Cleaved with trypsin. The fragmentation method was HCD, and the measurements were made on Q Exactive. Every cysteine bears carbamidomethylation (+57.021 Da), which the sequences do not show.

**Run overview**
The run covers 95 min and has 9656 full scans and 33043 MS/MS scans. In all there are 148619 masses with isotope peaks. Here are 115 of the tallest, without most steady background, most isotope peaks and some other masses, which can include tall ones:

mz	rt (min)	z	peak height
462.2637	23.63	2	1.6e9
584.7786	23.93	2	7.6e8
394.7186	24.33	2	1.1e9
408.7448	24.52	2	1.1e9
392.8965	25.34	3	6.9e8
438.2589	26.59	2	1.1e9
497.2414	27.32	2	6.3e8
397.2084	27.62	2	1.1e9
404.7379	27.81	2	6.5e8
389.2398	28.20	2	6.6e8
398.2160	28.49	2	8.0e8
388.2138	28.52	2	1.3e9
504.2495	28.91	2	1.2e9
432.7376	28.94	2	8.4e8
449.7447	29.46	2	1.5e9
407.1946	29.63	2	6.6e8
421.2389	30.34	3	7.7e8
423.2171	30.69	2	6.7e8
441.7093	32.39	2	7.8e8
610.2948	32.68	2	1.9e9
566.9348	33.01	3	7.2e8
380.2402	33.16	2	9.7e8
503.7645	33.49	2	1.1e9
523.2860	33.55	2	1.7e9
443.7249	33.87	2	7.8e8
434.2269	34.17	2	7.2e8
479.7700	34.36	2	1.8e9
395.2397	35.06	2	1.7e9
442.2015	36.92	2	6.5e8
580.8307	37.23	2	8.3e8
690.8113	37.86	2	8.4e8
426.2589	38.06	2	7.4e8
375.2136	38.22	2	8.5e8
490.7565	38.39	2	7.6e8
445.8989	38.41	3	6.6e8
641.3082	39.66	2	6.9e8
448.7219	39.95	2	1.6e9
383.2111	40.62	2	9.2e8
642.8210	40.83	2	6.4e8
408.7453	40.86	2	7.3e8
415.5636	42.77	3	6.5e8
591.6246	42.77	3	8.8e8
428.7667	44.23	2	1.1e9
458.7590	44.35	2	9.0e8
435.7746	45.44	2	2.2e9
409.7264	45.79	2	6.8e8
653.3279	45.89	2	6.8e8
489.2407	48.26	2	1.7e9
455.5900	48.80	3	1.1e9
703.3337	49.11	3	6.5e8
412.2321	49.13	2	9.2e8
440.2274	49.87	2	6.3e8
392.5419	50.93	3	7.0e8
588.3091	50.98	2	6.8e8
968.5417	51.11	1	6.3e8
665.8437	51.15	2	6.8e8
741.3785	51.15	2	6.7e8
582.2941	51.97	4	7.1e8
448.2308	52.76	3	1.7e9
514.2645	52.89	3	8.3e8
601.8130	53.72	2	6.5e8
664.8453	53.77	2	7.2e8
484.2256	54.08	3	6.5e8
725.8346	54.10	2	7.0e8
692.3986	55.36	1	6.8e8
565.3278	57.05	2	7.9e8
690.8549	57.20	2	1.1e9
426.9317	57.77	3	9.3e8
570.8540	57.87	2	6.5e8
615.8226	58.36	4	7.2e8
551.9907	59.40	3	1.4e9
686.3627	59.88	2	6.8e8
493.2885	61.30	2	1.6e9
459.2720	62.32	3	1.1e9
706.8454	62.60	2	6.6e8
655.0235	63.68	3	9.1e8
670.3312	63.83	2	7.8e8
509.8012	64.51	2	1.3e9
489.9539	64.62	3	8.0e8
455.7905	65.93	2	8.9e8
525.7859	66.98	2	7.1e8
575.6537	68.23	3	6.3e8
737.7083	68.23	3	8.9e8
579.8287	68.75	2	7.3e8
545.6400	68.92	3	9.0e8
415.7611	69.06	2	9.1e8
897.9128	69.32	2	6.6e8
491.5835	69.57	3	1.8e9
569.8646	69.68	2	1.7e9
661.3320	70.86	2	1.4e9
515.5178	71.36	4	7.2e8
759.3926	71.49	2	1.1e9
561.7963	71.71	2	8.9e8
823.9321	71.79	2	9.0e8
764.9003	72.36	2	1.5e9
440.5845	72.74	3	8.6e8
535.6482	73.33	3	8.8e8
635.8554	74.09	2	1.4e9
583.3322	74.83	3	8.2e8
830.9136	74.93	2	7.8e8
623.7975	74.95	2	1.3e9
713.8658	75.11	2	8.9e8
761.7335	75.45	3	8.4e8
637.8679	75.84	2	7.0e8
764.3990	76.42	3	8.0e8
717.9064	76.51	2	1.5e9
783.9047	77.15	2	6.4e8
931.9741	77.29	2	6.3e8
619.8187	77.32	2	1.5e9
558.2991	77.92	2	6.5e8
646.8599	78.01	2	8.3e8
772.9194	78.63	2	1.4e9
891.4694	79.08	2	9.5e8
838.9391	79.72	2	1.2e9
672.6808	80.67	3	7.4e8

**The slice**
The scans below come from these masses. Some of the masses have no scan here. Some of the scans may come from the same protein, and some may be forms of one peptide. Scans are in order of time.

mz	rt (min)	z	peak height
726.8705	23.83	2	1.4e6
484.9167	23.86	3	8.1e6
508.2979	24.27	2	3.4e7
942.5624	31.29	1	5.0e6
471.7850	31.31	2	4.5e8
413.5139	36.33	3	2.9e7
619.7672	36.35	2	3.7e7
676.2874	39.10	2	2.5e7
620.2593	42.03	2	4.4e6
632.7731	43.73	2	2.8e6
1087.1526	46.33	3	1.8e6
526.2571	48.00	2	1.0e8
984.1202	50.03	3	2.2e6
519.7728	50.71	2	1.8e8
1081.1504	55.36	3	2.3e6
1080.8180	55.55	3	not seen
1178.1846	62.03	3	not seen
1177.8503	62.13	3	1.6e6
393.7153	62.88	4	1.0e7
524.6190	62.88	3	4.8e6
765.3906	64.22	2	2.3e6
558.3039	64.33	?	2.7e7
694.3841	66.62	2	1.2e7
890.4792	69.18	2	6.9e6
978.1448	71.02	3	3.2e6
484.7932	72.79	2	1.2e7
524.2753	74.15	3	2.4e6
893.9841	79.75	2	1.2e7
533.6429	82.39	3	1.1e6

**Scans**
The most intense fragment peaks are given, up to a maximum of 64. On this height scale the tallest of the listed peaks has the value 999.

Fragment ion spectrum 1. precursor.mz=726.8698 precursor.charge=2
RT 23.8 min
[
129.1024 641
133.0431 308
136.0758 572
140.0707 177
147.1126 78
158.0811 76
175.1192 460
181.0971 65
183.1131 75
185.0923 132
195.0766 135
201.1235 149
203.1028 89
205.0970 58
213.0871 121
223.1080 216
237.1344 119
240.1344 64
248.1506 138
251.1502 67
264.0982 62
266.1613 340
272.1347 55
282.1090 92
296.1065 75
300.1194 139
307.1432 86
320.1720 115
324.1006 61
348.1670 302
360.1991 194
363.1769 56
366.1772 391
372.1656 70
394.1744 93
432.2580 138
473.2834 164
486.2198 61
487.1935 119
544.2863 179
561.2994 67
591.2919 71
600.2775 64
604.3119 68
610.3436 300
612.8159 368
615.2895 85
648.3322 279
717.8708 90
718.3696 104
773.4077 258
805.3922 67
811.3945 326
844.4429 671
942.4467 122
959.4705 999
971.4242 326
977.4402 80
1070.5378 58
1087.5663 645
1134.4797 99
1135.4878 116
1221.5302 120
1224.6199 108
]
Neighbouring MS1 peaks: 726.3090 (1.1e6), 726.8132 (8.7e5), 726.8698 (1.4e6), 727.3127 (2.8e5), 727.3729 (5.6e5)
Putative peptide: EVHKDAYHIANR
Probability correct: 99%
Fragment matches:
y8 959.4705
y7 844.4429
y9 1087.5663
imm(Y) 136.0758
y1 175.1192
b3 366.1772
y10++ 612.8159
int. HK 266.1613
b3-H2O 348.1670
y5 610.3436
y6 773.4077
y3 360.1991
y9++ 544.2863
y4 473.2834
a2 201.1235
y8-NH3 942.4467
int. DAYH 487.1935
int. VH 237.1344
y10 1224.6199
precursor-H2O++ isotope 718.3696
precursor-H2O++ 717.8708
b5-H2O 591.2919
int. AYH 372.1656
int. HI 251.1502
y9-NH3 1070.5378
y2-NH3 272.1347

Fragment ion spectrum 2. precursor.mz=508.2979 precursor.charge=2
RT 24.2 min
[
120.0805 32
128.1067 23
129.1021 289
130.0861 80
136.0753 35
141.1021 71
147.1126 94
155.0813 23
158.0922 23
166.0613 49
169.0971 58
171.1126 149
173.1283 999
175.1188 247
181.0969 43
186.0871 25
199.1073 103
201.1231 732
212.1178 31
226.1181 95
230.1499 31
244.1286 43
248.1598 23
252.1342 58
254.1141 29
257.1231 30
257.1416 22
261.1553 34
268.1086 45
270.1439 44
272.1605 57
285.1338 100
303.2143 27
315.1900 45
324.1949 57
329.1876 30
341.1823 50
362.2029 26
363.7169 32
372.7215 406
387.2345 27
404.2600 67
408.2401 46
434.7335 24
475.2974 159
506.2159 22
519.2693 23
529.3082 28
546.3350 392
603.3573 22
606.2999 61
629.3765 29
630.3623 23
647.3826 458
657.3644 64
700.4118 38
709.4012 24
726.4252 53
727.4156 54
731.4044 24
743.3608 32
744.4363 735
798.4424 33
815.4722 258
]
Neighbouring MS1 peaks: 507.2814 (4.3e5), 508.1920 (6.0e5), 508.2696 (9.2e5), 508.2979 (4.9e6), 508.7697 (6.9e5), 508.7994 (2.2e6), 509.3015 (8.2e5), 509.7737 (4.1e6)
Putative peptide: SLAPTAATKR
Probability correct: 99%
Fragment matches:
a2 173.1283
y7 744.4363
b2 201.1231
y6 647.3826
y7++ 372.7215
y5 546.3350
y8 815.4722
y1 175.1188
y4 475.2974
int. PT-CO 171.1126
int. PT 199.1073
int. TAA-H2O 226.1181
int. AP-CO 141.1021
y3 404.2600
int. AP 169.0971
int. APT-H2O 252.1342
y6++ 324.1949
b3 272.1605
y7-NH3 727.4156
y7-H2O 726.4252
int. APTA 341.1823
y8++ 408.2401
y6-H2O++ 315.1900
int. APT 270.1439
int. PT-H2O 181.0969
int. TAA 244.1286
y8-NH3 798.4424
y7-H2O++ 363.7169
int. TK 230.1499
y6-H2O 629.3765
y5-NH3 529.3082
y2 303.2143
y3-NH3 387.2345
y6-NH3 630.3623
y1-NH3 158.0922

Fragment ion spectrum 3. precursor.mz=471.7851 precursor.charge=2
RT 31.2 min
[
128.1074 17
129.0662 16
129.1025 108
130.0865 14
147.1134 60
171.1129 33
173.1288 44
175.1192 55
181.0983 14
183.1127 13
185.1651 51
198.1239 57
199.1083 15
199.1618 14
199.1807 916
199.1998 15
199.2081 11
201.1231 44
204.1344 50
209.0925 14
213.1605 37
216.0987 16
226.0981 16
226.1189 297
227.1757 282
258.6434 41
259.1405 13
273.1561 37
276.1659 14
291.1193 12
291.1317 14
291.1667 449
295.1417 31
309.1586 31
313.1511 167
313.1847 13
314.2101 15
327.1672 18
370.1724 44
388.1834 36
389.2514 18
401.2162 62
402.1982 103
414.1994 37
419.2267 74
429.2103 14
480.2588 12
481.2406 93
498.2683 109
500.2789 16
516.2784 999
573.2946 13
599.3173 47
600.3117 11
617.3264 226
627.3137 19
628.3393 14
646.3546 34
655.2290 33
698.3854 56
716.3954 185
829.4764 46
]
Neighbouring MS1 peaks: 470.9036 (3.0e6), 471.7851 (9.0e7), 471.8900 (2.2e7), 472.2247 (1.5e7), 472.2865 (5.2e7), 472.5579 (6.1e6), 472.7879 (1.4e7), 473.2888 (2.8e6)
Putative peptide: IIVTPQSGK
Probability correct: 99%
Fragment matches:
y5 516.2784
a2 199.1807
y3 291.1667
int. PQ 226.1189
b2 227.1757
y6 617.3264
y7 716.3954
int. PQS 313.1511
y5-H2O 498.2683
y1-H2O 129.1025
y4-NH3 402.1982
y4 419.2267
y4-H2O 401.2162
y1 147.1134
int. PQ-CO 198.1239
y7-H2O 698.3854
int. IV-CO 185.1651
y2 204.1344
y6-H2O 599.3173
y8 829.4764
int. VT-CO 173.1288
int. PQSG 370.1724
int. VT 201.1231
y5++ 258.6434
y3-H2O 273.1561
int. TPQS 414.1994
int. IV 213.1605
int. TP-CO 171.1129
int. TPQ-H2O 309.1586
int. PQS-H2O 295.1417
int. TPQ 327.1672
int. QS 216.0987
int. TP 199.1083
int. IVT 314.2101
y1-NH3 130.0865
int. TP-H2O 181.0983
int. VT-H2O 183.1127

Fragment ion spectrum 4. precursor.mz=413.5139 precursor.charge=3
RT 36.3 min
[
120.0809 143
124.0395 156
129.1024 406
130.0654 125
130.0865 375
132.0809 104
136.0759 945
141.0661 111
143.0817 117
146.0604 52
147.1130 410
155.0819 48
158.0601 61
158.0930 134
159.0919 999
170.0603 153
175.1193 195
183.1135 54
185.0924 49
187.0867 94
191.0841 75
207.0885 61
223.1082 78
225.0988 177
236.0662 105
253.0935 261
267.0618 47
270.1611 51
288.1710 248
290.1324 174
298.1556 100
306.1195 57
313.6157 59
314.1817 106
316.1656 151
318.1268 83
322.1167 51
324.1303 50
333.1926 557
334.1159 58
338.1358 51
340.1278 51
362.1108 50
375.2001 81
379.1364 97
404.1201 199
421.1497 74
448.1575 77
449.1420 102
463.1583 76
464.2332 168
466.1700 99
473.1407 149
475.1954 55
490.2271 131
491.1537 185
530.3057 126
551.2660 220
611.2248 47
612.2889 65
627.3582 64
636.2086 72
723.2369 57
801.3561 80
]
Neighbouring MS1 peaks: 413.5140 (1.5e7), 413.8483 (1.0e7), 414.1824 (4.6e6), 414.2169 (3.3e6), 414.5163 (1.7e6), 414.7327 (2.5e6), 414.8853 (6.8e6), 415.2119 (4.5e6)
Putative peptide: NADHSYSMWK
Probability correct: 99%
Fragment matches:
imm(W) 159.0919
imm(Y) 136.0759
y2 333.1926
y1 147.1130
y1-H2O 129.1024
y1-NH3 130.0865
int. DH 253.0935
y4 551.2660
int. HS 225.0988
int. MW-CO 290.1324
y3 464.2332
y2-NH3 316.1656
a2 158.0930
int. MW 318.1268
y6 801.3561
b4-NH3 421.1497
int. HS-H2O 207.0885
int. HSYS 475.1954
int. SYS 338.1358
int. DHS 340.1278
int. DHS-H2O 322.1167
int. ADH 324.1303

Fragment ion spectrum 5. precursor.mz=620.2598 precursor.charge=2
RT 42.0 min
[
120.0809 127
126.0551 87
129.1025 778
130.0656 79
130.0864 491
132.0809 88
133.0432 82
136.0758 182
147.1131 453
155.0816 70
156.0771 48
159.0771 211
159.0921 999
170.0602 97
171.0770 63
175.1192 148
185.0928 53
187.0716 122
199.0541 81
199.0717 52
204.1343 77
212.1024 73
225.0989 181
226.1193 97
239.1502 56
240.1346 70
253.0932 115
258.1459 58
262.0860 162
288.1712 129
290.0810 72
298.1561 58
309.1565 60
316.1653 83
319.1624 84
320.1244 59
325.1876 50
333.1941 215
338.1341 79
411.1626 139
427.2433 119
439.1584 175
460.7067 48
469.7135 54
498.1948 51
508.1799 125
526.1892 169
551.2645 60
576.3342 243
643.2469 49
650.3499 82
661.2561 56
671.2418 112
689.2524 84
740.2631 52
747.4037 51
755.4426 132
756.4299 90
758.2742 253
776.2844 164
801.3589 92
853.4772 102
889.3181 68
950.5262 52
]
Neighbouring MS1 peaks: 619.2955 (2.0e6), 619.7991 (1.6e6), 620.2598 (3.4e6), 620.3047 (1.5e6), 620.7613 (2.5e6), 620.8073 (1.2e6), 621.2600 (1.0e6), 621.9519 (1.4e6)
Against scan 4, the neutral mass is about 0.99 Da heavier. Recurring here: scan 4's y1, y2, y4 and y6.
Putative peptide: N(deam)ADHSYSMWK
Probability correct: 99%
Fragment matches:
imm(W) 159.0921
y1-H2O 129.1025
y1-NH3 130.0864
y1 147.1131
b7-H2O 758.2742
y2 333.1941
a2 159.0771
imm(Y) 136.0758
int. HS 225.0989
b4 439.1584
b5 526.1892
b7 776.2844
a4 411.1626
b5-H2O 508.1799
b2 187.0716
int. DH 253.0932
b6-H2O 671.2418
y6 801.3589
b6 689.2524
y2-NH3 316.1653
int. SYS 338.1341
b8-H2O 889.3181
y4 551.2645
int. SYS-H2O 320.1244
a6 661.2561
y7++ 469.7135
a5 498.1948
y7-H2O++ 460.7067

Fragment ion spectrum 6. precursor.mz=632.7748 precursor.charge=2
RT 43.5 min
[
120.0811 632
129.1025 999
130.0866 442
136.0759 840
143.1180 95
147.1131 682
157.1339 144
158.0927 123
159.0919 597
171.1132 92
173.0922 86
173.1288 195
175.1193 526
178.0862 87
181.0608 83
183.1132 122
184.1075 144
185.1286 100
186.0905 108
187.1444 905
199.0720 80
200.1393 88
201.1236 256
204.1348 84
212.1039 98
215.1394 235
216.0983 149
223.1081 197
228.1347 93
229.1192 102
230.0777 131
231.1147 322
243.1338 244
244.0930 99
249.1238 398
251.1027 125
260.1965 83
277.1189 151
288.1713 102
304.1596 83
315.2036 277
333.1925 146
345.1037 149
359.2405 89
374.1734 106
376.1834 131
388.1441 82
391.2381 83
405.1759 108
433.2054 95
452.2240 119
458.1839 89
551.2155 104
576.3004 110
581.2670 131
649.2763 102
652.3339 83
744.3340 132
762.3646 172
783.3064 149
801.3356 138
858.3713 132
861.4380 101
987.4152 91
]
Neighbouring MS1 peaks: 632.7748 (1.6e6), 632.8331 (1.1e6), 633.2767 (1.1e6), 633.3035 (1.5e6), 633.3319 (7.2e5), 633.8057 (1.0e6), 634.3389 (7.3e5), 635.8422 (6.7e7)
Putative peptide: (+26)-NADHSYSMWK
Probability correct: 35%
Fragment matches:
y1-H2O 129.1025
imm(Y) 136.0759
y1 147.1131
imm(W) 159.0919
y1-NH3 130.0866
b7-H2O 783.3064
y2 333.1925
a2 184.1075
b5 551.2155
b2 212.1039

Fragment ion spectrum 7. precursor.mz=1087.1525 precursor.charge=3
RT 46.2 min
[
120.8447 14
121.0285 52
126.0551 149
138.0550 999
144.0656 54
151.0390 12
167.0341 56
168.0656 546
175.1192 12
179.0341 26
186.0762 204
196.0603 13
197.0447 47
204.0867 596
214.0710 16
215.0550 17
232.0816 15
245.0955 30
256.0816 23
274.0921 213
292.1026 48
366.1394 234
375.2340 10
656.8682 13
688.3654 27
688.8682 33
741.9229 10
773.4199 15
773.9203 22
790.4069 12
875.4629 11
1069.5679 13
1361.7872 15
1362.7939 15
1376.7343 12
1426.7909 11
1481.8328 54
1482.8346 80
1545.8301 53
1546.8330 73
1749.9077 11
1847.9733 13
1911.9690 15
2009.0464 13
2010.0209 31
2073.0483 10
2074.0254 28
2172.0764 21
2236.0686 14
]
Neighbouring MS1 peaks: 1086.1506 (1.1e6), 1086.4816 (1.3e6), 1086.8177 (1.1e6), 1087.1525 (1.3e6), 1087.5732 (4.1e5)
Putative peptide: unassigned

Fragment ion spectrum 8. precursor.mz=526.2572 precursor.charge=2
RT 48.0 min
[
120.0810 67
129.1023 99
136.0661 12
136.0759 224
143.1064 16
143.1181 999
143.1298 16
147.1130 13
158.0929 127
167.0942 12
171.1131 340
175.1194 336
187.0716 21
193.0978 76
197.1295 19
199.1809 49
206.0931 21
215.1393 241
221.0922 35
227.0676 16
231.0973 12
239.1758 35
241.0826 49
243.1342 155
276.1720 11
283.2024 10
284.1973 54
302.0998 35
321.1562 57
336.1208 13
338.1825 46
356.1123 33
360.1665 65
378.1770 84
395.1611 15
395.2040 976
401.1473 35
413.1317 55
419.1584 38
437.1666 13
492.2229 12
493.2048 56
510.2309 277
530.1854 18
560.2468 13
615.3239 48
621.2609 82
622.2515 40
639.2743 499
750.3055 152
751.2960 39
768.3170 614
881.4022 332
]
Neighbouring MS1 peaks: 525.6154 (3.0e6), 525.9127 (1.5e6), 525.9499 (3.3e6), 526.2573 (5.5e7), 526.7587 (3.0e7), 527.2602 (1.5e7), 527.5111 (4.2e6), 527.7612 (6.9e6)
Putative peptide: GLLEEDGYR
Probability correct: 99%
Fragment matches:
a2 143.1181
y3 395.2040
y6 768.3170
y5 639.2743
b2 171.1131
y1 175.1194
y7 881.4022
y4 510.2309
int. LE-CO 215.1393
imm(Y) 136.0759
int. LE 243.1342
y6-H2O 750.3055
y1-NH3 158.0929
y3-NH3 378.1770
y5-H2O 621.2609
int. GY-CO 193.0978
y2-NH3 321.1562
y4-NH3 493.2048
b3 284.1973
y2 338.1825
y5-NH3 622.2515
y6-NH3 751.2960
int. GY 221.0922
int. EDG 302.0998
int. DGY 336.1208
y4-H2O 492.2229

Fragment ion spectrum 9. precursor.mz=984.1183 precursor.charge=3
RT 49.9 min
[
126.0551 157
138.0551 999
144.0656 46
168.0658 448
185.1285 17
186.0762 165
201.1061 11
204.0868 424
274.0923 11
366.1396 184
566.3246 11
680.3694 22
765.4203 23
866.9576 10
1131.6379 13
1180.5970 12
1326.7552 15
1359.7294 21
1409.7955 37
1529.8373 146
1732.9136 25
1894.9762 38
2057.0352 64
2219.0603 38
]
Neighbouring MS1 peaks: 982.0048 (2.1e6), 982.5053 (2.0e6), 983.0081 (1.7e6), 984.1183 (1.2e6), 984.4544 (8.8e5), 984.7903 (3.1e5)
Putative peptide: unidentified

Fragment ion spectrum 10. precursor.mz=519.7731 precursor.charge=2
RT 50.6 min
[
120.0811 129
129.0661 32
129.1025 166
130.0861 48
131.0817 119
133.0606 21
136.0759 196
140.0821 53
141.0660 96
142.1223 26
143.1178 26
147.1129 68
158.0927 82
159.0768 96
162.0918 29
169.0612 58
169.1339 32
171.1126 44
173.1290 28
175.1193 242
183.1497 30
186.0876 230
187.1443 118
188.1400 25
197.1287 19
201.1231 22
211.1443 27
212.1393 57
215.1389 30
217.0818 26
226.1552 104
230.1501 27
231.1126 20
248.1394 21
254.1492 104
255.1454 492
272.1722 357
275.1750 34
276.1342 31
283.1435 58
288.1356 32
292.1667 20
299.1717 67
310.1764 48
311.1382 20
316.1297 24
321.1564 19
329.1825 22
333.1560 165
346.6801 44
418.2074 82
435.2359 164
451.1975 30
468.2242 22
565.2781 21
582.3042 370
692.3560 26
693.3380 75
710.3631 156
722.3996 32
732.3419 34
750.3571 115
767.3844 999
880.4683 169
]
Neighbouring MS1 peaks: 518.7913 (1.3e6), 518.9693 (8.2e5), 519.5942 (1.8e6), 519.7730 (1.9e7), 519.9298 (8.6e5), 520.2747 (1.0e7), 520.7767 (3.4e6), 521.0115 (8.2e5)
Putative peptide: GTIGQFYPR
Probability correct: 99%
Fragment matches:
y2-NH3 255.1454
y4 582.3042
y2 272.1722
y1 175.1193
int. GQ 186.0876
imm(Y) 136.0759
y7 880.4683
int. GQF 333.1560
y3 435.2359
y5 710.3631
imm(F) 120.0811
a2 131.0817
int. TI-CO 187.1443
b3-H2O 254.1492
b2-H2O 141.0660
b2 159.0768
y1-NH3 158.0927
y3-NH3 418.2074
y5-NH3 693.3380
int. IGQ 299.1717
y4-NH3++ 283.1435
int. IG 171.1126
int. QF 276.1342
int. TI 215.1389
int. IG-CO 143.1178
b4 329.1825
int. QF-CO 248.1394
y4-NH3 565.2781
int. FY 311.1382
int. TI-H2O 197.1287

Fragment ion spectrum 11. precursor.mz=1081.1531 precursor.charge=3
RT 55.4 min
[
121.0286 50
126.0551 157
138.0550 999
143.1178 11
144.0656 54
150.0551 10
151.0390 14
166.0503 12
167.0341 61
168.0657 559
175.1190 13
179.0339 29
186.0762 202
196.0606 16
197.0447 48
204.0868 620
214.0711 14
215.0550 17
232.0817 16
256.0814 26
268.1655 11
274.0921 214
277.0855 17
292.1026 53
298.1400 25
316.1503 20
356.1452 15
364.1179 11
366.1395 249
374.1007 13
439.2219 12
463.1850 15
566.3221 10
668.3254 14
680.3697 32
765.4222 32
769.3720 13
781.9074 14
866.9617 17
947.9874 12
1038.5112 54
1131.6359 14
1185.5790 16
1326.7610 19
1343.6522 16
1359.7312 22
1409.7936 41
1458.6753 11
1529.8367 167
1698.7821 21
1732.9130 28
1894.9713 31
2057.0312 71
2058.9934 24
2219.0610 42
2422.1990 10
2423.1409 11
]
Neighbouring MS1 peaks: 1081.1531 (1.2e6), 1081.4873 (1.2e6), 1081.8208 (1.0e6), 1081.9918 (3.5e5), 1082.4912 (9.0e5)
Putative peptide: no confident match

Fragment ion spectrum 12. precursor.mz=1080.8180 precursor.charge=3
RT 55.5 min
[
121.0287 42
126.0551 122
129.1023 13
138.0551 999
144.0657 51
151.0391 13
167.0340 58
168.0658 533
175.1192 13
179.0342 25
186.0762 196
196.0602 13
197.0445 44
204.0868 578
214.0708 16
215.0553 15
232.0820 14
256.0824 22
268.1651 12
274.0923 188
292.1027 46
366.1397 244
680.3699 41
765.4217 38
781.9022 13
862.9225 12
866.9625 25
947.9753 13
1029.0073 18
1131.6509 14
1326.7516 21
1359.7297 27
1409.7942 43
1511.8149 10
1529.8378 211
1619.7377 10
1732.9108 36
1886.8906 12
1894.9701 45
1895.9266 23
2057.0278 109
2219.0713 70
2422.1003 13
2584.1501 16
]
Putative peptide: unidentified

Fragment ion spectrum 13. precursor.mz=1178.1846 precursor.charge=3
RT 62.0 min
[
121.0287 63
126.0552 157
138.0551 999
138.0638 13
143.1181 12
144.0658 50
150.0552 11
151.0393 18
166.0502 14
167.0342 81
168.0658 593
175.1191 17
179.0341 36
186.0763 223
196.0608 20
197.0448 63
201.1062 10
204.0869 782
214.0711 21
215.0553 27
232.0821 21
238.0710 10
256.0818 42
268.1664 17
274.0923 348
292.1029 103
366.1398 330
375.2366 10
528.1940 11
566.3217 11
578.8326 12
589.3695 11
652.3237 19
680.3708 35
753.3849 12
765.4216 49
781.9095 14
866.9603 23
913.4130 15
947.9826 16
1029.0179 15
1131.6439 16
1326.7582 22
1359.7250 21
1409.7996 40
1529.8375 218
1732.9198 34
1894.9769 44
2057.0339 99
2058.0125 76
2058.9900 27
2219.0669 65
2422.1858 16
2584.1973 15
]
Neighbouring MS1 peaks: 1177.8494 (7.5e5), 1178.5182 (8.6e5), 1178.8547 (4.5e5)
Putative peptide: GIPMPN(HexNAc4Hex5NeuAc2)KTISIR via the M+1 peak
Probability correct: 90%
Fragment matches:
HexNAc fragment oxonium 138.0551
HexNAc oxonium 204.0869
HexNAc-2H2O oxonium 168.0658
NeuAc-H2O oxonium 274.0923
HexHexNAc oxonium 366.1398
HexNAc-H2O oxonium 186.0763
Y1 1529.8375
NeuAc oxonium 292.1029
Y4 2057.0339
Y5 2219.0669
HexNAc fragment oxonium 144.0658
Y1++ 765.4216
Y3 1894.9769
Y2 1732.9198
Y2++ 866.9603
Y0 1326.7582
y1 175.1191
b3 268.1664
Y3++ 947.9826
Y4++ 1029.0179
y10++ 578.8326
a2 143.1181
Hex2HexNAc oxonium 528.1940
y5 589.3695
y3 375.2366

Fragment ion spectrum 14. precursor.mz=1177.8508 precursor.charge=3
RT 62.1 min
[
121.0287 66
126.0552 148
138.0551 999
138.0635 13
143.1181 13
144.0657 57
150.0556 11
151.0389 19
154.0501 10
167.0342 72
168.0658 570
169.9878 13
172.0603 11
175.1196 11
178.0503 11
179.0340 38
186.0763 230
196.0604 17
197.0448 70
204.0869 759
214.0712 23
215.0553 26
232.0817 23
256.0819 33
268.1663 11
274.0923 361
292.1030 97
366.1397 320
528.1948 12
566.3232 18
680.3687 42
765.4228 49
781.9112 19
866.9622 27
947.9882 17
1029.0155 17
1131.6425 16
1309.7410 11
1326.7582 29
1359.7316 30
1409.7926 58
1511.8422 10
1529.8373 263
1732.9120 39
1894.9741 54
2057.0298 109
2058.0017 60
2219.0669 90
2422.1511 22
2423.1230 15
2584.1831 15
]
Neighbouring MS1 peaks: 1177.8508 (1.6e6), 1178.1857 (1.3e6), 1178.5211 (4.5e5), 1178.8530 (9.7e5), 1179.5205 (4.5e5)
Putative peptide: unidentified

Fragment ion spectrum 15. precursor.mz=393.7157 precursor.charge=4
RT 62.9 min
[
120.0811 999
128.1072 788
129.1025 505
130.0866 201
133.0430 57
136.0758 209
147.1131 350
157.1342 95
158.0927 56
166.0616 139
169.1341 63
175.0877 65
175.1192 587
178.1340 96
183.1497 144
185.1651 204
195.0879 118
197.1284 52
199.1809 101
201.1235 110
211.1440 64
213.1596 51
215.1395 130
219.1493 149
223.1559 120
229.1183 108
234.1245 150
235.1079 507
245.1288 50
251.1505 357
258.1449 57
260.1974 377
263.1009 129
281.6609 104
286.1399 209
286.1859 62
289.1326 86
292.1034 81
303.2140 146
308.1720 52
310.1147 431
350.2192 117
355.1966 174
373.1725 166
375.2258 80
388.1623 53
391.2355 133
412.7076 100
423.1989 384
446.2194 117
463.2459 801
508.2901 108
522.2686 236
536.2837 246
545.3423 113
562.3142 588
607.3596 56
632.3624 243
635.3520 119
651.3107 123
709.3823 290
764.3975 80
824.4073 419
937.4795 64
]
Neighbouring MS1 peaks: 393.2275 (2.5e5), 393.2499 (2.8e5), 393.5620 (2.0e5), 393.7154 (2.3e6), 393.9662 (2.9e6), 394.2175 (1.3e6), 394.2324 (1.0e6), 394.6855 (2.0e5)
Putative peptide: VLHGDLIDFVCKR
Probability correct: 99%
Fragment matches:
imm(F) 120.0811
y3 463.2459
y4 562.3142
y1 175.1192
int. HGD 310.1147
y6 824.4073
int. LHGD 423.1989
y5 709.3823
b5 522.2686
int. GDL 286.1399
a2 185.1651
y5++ 355.1966
y2 303.2140
b6 635.3520
y3-NH3 446.2194
b3 350.2192
y4++ 281.6609
y6++ 412.7076
y2-NH3 286.1859
imm(C(cam)) 133.0430
a6 607.3596
y1-NH3 158.0927
int. LHG 308.1720
b2 213.1596

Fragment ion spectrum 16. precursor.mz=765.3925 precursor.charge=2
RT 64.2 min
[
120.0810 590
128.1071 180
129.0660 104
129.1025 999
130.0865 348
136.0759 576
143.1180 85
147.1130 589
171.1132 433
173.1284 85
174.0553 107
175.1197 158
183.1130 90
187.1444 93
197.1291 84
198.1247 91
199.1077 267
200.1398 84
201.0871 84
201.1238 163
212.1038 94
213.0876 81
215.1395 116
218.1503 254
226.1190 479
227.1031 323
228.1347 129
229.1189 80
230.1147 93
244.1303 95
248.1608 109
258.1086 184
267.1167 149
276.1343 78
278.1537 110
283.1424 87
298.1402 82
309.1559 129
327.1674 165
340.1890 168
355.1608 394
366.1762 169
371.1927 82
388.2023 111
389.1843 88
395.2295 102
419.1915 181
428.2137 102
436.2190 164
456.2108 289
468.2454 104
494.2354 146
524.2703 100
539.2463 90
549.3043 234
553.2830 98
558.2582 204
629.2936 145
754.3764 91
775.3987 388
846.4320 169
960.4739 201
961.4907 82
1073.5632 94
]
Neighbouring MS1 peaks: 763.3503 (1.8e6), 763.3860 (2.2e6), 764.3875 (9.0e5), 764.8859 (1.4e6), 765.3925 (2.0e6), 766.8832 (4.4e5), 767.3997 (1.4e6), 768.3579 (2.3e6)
Putative peptide: LN(deam)HQLEGLAFQMK
Probability correct: 95%
Fragment matches:
y1-H2O 129.1025
imm(F) 120.0810
y1 147.1130
y1-NH3 130.0865
b9-NH3 960.4739
b3 366.1762
a2 201.1238
b4 494.2354
y3-H2O 388.2023
y2 278.1537
int. QLEG 428.2137
y4 553.2830
y3-NH3 389.1843
int. QLE 371.1927
b2 229.1189

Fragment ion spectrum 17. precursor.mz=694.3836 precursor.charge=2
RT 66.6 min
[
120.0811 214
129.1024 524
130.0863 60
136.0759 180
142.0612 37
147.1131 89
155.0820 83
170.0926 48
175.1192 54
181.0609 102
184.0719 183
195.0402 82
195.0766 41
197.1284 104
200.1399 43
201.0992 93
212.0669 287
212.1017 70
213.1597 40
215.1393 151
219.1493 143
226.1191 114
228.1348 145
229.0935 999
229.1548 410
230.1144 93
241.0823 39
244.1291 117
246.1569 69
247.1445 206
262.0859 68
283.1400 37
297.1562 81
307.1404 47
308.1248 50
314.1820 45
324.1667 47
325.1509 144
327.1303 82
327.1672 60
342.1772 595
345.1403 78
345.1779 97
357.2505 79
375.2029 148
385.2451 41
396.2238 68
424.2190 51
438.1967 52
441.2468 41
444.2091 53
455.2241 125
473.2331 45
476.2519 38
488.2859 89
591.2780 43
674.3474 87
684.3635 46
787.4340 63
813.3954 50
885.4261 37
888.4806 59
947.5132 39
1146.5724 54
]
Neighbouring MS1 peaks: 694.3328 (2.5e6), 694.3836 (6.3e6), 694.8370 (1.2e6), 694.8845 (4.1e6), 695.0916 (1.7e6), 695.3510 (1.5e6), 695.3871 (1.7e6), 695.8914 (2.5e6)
Putative peptide: NNLVFVQTDKPI
Probability correct: 80%
Fragment matches:
b2 229.0935
b3 342.1772
y2 229.1548
b2-NH3 212.0669
imm(F) 120.0811
int. VF 247.1445
int. FVQ 375.2029
int. NL 228.1348
b3-NH3 325.1509
int. VF-CO 219.1493
int. DK 244.1291
int. TDK 345.1779
a2 201.0992
int. QT 230.1144
int. QTD-H2O 327.1303
y3 357.2505
int. QTD 345.1403
int. QT-H2O 212.1017
int. TDK-H2O 327.1672
int. VQTD 444.2091
b4-NH3 424.2190
b3-H2O 324.1667
y6-NH3 684.3635
int. QTDK 473.2331
a3 314.1820
int. NL-CO 200.1399
b4 441.2468
int. LV 213.1597
y8 947.5132
int. FVQT 476.2519

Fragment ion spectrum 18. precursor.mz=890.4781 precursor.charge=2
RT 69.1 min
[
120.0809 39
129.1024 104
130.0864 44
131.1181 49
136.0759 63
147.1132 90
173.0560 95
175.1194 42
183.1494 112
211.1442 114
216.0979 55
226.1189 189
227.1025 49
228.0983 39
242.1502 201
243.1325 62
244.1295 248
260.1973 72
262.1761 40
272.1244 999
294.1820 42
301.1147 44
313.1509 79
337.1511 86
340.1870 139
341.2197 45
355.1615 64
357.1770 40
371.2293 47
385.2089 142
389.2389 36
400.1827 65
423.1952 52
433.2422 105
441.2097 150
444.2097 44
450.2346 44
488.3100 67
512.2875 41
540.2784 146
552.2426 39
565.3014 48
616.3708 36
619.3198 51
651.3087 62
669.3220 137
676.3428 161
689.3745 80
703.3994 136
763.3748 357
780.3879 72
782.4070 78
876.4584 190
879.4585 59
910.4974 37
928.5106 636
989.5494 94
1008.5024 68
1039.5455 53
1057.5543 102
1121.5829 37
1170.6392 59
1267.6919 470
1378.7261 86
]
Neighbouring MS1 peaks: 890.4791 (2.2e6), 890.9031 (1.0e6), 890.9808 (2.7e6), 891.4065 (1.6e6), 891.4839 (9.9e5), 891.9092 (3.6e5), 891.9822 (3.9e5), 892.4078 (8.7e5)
Putative peptide: DGVIQPLEPQSQVELK
Probability correct: 99%
Fragment matches:
b3 272.1244
y8 928.5106
y11 1267.6919
a3 244.1295
int. IQ 242.1502
int. QP 226.1189
int. PQSQ 441.2097
int. PQSQV 540.2784
b4 385.2089
int. PLE 340.1870
int. PQSQVE 669.3220
y6 703.3994
int. PL 211.1442
int. PL-CO 183.1494
y1-H2O 129.1024
y9 1057.5543
b2 173.0560
y1 147.1132
int. EPQ-H2O 337.1511
y12-NH3 1378.7261
y12-H2O++ 689.3745
int. PQS 313.1509
y2 260.1973
y4 488.3100
int. EPQ 355.1615
int. LE 243.1325
y10 1170.6392
int. QS 216.0979
y9-H2O 1039.5455
int. EP 227.1025
int. PLEPQ 565.3014
y3-H2O 371.2293
int. VIQ 341.2197
y1-NH3 130.0864
int. SQVE 444.2097
int. QVE 357.1770
y8-H2O 910.4974
y5 616.3708
y3 389.2389

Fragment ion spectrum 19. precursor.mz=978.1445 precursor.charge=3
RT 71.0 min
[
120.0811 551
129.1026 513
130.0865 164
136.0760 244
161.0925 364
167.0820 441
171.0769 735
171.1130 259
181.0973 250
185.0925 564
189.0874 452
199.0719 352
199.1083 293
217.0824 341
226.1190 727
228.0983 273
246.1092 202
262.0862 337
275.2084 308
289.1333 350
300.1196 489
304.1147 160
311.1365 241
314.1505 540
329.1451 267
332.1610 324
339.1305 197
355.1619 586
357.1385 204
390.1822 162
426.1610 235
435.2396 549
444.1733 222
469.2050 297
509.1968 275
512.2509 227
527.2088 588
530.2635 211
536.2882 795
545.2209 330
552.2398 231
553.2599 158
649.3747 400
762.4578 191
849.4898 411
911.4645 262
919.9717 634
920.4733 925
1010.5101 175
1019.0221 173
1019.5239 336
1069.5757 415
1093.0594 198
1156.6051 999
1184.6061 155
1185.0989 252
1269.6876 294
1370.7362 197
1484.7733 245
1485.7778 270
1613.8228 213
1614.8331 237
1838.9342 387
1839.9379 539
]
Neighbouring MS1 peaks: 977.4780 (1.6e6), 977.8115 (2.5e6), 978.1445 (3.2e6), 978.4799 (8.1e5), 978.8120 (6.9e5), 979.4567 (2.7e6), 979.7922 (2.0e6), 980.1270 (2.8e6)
Putative peptide: TSESGTPSFPTPQENTISGYSLLTCKK via the M+2 peak
Probability correct: 99%
Fragment matches:
y10 1156.6051
y16++ isotope 920.4733
y4 536.2882
b2-H2O 171.0769
int. PQ 226.1190
y16++ 919.9717
int. PQE 355.1619
int. PS 185.0925
imm(F) 120.0811
y3 435.2396
int. PSF-H2O 314.1505
y16 isotope 1839.9379
y1-H2O 129.1026
b3-H2O 300.1196
b2 189.0874
int. PS-H2O 167.0820
y9 1069.5757
y7 849.4898
y5 649.3747
y16 1838.9342
a2 161.0925
int. SE-H2O 199.0719
int. CK 289.1333
int. SE 217.0824
int. TC 262.0862
y18++ isotope 1019.5239
b6-H2O 545.2209
int. PSF 332.1610
y2 275.2084
int. PQEN 469.2050
y11 1269.6876
int. TP 199.1083
int. SGT-H2O 228.0983
y13 isotope 1485.7778
y16-NH3++ 911.4645
int. TP-CO 171.1130
y21++ isotope 1185.0989
int. TP-H2O 181.0973
y13 1484.7733
imm(Y) 136.0760
y14 isotope 1614.8331
b5-H2O 444.1733
y14 1613.8228
int. PSFPT 530.2635
int. SGT 246.1092
y12 1370.7362
y6 762.4578
y18-NH3++ 1010.5101
y18++ 1019.0221
y1-NH3 130.0865
int. TCK 390.1822
int. SES 304.1147
int. PTPQE 553.2599
y21++ 1184.6061

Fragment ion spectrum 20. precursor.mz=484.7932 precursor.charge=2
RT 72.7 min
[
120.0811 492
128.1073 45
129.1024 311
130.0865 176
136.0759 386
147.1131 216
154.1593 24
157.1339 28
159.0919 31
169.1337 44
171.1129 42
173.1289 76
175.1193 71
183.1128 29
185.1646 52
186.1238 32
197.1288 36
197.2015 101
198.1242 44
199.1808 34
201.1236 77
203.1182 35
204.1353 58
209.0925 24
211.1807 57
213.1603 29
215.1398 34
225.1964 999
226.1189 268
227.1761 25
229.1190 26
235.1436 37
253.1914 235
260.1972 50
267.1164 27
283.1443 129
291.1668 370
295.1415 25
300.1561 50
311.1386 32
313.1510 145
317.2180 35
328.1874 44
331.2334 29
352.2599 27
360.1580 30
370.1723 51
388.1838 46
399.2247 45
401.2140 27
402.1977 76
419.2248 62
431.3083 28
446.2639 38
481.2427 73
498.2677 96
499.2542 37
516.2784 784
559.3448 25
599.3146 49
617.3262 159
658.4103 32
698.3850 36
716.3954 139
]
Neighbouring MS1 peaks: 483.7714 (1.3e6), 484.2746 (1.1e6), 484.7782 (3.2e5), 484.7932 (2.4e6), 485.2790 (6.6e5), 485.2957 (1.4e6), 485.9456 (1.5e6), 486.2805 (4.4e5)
Relative to scan 3, the neutral mass is about 26.02 Da heavier. Shared peaks include scan 3's y1, y2, y3, y4, y5, y6 and y7. Shifted by that mass: scan 3's b2 to 253.1914.
Putative peptide: (+26)-IIVTPQSGK
Probability correct: 90%
Fragment matches:
a2 225.1964
y5 516.2784
y3 291.1668
y1-H2O 129.1024
int. PQ 226.1189
b2 253.1914
y1 147.1131
y1-NH3 130.0865
y6 617.3262
int. PQS 313.1510
y7 716.3954
y5-H2O 498.2677
int. VT 201.1236
int. VT-CO 173.1289
y4-NH3 402.1977
y4 419.2248
y2 204.1353
int. IV-CO 185.1646
int. PQSG 370.1723
y6-H2O 599.3146
int. PQ-CO 198.1242
y5-NH3 499.2542
y7-H2O 698.3850
y2-H2O 186.1238
int. IV 213.1603
int. VT-H2O 183.1128
y4-H2O 401.2140
b3 352.2599
int. PQS-H2O 295.1415

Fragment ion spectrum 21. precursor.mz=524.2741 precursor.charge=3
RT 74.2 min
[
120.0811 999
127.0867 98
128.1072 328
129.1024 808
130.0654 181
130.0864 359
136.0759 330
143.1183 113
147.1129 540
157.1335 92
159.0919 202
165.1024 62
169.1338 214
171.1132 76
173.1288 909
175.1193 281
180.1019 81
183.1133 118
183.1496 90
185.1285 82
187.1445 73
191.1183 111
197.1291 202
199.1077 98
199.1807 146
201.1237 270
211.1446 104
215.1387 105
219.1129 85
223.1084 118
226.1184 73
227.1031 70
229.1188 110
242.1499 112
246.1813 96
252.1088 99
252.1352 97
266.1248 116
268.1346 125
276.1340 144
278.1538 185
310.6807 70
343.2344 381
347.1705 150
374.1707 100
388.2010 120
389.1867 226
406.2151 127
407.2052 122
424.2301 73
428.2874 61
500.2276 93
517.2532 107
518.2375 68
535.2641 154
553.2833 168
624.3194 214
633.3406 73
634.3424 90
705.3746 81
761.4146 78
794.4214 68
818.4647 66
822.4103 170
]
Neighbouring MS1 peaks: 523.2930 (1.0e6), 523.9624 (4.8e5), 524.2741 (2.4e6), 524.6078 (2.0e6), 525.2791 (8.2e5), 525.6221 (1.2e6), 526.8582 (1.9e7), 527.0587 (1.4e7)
Against scan 16, the neutral mass is about 41.03 Da heavier. Shared peaks include that scan's y1, y2 and y4. Moved by the same mass: scan 16's b3 to 407.2052, b4 to 535.2641.
Putative peptide: (ac)-LNHQLEGLAFQMK
Probability correct: 90%
Fragment matches:
imm(F) 120.0811
y1-H2O 129.1024
y1 147.1129
y1-NH3 130.0864
a1 128.1072
y5 624.3194
y2 278.1538
y4 553.2833
b4 535.2641
int. AFQ 347.1705
y3 406.2151
b4++ 268.1346
b3 407.2052
y3-H2O 388.2010
a2 242.1499
b4-H2O 517.2532
b2-H2O 252.1352
y7 794.4214
b4-NH3 518.2375

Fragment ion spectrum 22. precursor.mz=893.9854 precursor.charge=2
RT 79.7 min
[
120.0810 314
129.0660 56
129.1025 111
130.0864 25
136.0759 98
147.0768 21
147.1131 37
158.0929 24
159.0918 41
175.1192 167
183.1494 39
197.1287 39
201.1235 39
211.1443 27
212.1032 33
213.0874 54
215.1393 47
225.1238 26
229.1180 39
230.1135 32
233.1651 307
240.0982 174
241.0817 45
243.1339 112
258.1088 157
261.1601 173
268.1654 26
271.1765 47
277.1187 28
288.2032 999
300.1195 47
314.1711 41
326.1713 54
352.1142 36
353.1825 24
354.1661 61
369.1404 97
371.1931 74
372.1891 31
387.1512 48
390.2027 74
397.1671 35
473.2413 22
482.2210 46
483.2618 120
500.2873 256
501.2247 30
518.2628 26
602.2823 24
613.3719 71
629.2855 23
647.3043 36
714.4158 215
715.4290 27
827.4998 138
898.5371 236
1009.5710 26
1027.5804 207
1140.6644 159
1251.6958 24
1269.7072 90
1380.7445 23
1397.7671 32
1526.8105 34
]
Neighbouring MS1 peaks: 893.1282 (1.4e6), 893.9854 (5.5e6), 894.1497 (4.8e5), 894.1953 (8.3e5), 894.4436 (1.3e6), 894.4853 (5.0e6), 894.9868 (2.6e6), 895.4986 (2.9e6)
Putative peptide: FLEQELEAITIPDLR
Probability correct: 99%
Fragment matches:
y2 288.2032
imm(F) 120.0810
a2 233.1651
y4 500.2873
y8 898.5371
y6 714.4158
y9 1027.5804
int. EQ-H2O 240.0982
b2 261.1601
y1 175.1192
y10 1140.6644
int. EQ 258.1088
y7 827.4998
y4-NH3 483.2618
int. LE 243.1339
int. EQE-H2O 369.1404
y11 1269.7072
b3 390.2027
int. LEQ 371.1931
y5 613.3719
int. PD 213.0874
int. IPD 326.1713
int. EQE 387.1512
y2-NH3 271.1765
int. IT 215.1393
int. LEA 314.1711
int. IT-H2O 197.1287
int. DL-CO 201.1235
int. DL 229.1180
int. IP-CO 183.1494
b5 647.3043
y13 1526.8105
int. EQ-CO 230.1135
y12 1397.7671
b3-H2O 372.1891
int. IP 211.1443
y9-H2O 1009.5710
b4 518.2628
int. LE-H2O 225.1238
int. LEQ-H2O 353.1825
y1-NH3 158.0929
y11-H2O 1251.6958
y12-NH3 1380.7445

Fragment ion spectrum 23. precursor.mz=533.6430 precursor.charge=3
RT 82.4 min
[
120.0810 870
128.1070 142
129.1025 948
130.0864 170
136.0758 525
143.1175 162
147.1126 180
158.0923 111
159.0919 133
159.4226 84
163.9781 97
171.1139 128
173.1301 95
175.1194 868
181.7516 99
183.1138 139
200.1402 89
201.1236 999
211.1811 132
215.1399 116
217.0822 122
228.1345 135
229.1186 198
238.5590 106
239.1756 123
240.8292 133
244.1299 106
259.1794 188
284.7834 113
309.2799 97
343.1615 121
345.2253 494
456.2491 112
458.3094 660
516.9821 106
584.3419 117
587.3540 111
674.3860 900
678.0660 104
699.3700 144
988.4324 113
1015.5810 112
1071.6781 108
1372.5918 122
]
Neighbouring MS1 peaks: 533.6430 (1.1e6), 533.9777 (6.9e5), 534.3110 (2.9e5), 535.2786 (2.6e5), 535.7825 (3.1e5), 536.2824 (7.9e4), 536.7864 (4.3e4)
Putative peptide: DLNLKDLLSELGIR
Probability correct: 99%
Fragment matches:
a2 201.1236
y6 674.3860
y1 175.1194
y4 458.3094
y3 345.2253
b2 229.1186
int. LG-CO 143.1175
b6 699.3700
int. LN 228.1345
int. LG 171.1139
int. SE 217.0822
b3 343.1615
b5 584.3419
y9 1015.5810
b4 456.2491
y5 587.3540
y1-NH3 158.0923
int. KD 244.1299
int. LN-CO 200.1402

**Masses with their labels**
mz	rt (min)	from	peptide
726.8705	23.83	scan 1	EVHKDAYHIANR
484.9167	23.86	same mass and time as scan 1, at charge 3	EVHKDAYHIANR
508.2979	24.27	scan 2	SLAPTAATKR
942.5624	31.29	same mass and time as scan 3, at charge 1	IIVTPQSGK
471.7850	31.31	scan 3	IIVTPQSGK
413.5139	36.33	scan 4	NADHSYSMWK
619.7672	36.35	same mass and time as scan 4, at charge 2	NADHSYSMWK
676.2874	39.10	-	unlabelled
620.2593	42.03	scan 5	N(deam)ADHSYSMWK
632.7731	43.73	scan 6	(+26)-NADHSYSMWK (only a guess)
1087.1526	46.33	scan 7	unlabelled
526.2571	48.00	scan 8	GLLEEDGYR
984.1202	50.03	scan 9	unlabelled
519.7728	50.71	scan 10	GTIGQFYPR
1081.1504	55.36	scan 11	unlabelled
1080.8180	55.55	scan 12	unlabelled
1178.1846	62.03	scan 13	GIPMPN(HexNAc4Hex5NeuAc2)KTISIR via the M+1 peak
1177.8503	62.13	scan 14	unlabelled
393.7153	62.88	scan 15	VLHGDLIDFVCKR
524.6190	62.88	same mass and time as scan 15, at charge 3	VLHGDLIDFVCKR
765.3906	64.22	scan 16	LN(deam)HQLEGLAFQMK
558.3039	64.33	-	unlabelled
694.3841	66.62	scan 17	NNLVFVQTDKPI (uncertain)
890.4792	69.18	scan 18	DGVIQPLEPQSQVELK
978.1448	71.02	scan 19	TSESGTPSFPTPQENTISGYSLLTCKK via the M+2 peak
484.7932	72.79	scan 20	(+26)-IIVTPQSGK
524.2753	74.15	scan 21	(ac)-LNHQLEGLAFQMK
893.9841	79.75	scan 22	FLEQELEAITIPDLR
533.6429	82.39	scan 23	DLNLKDLLSELGIR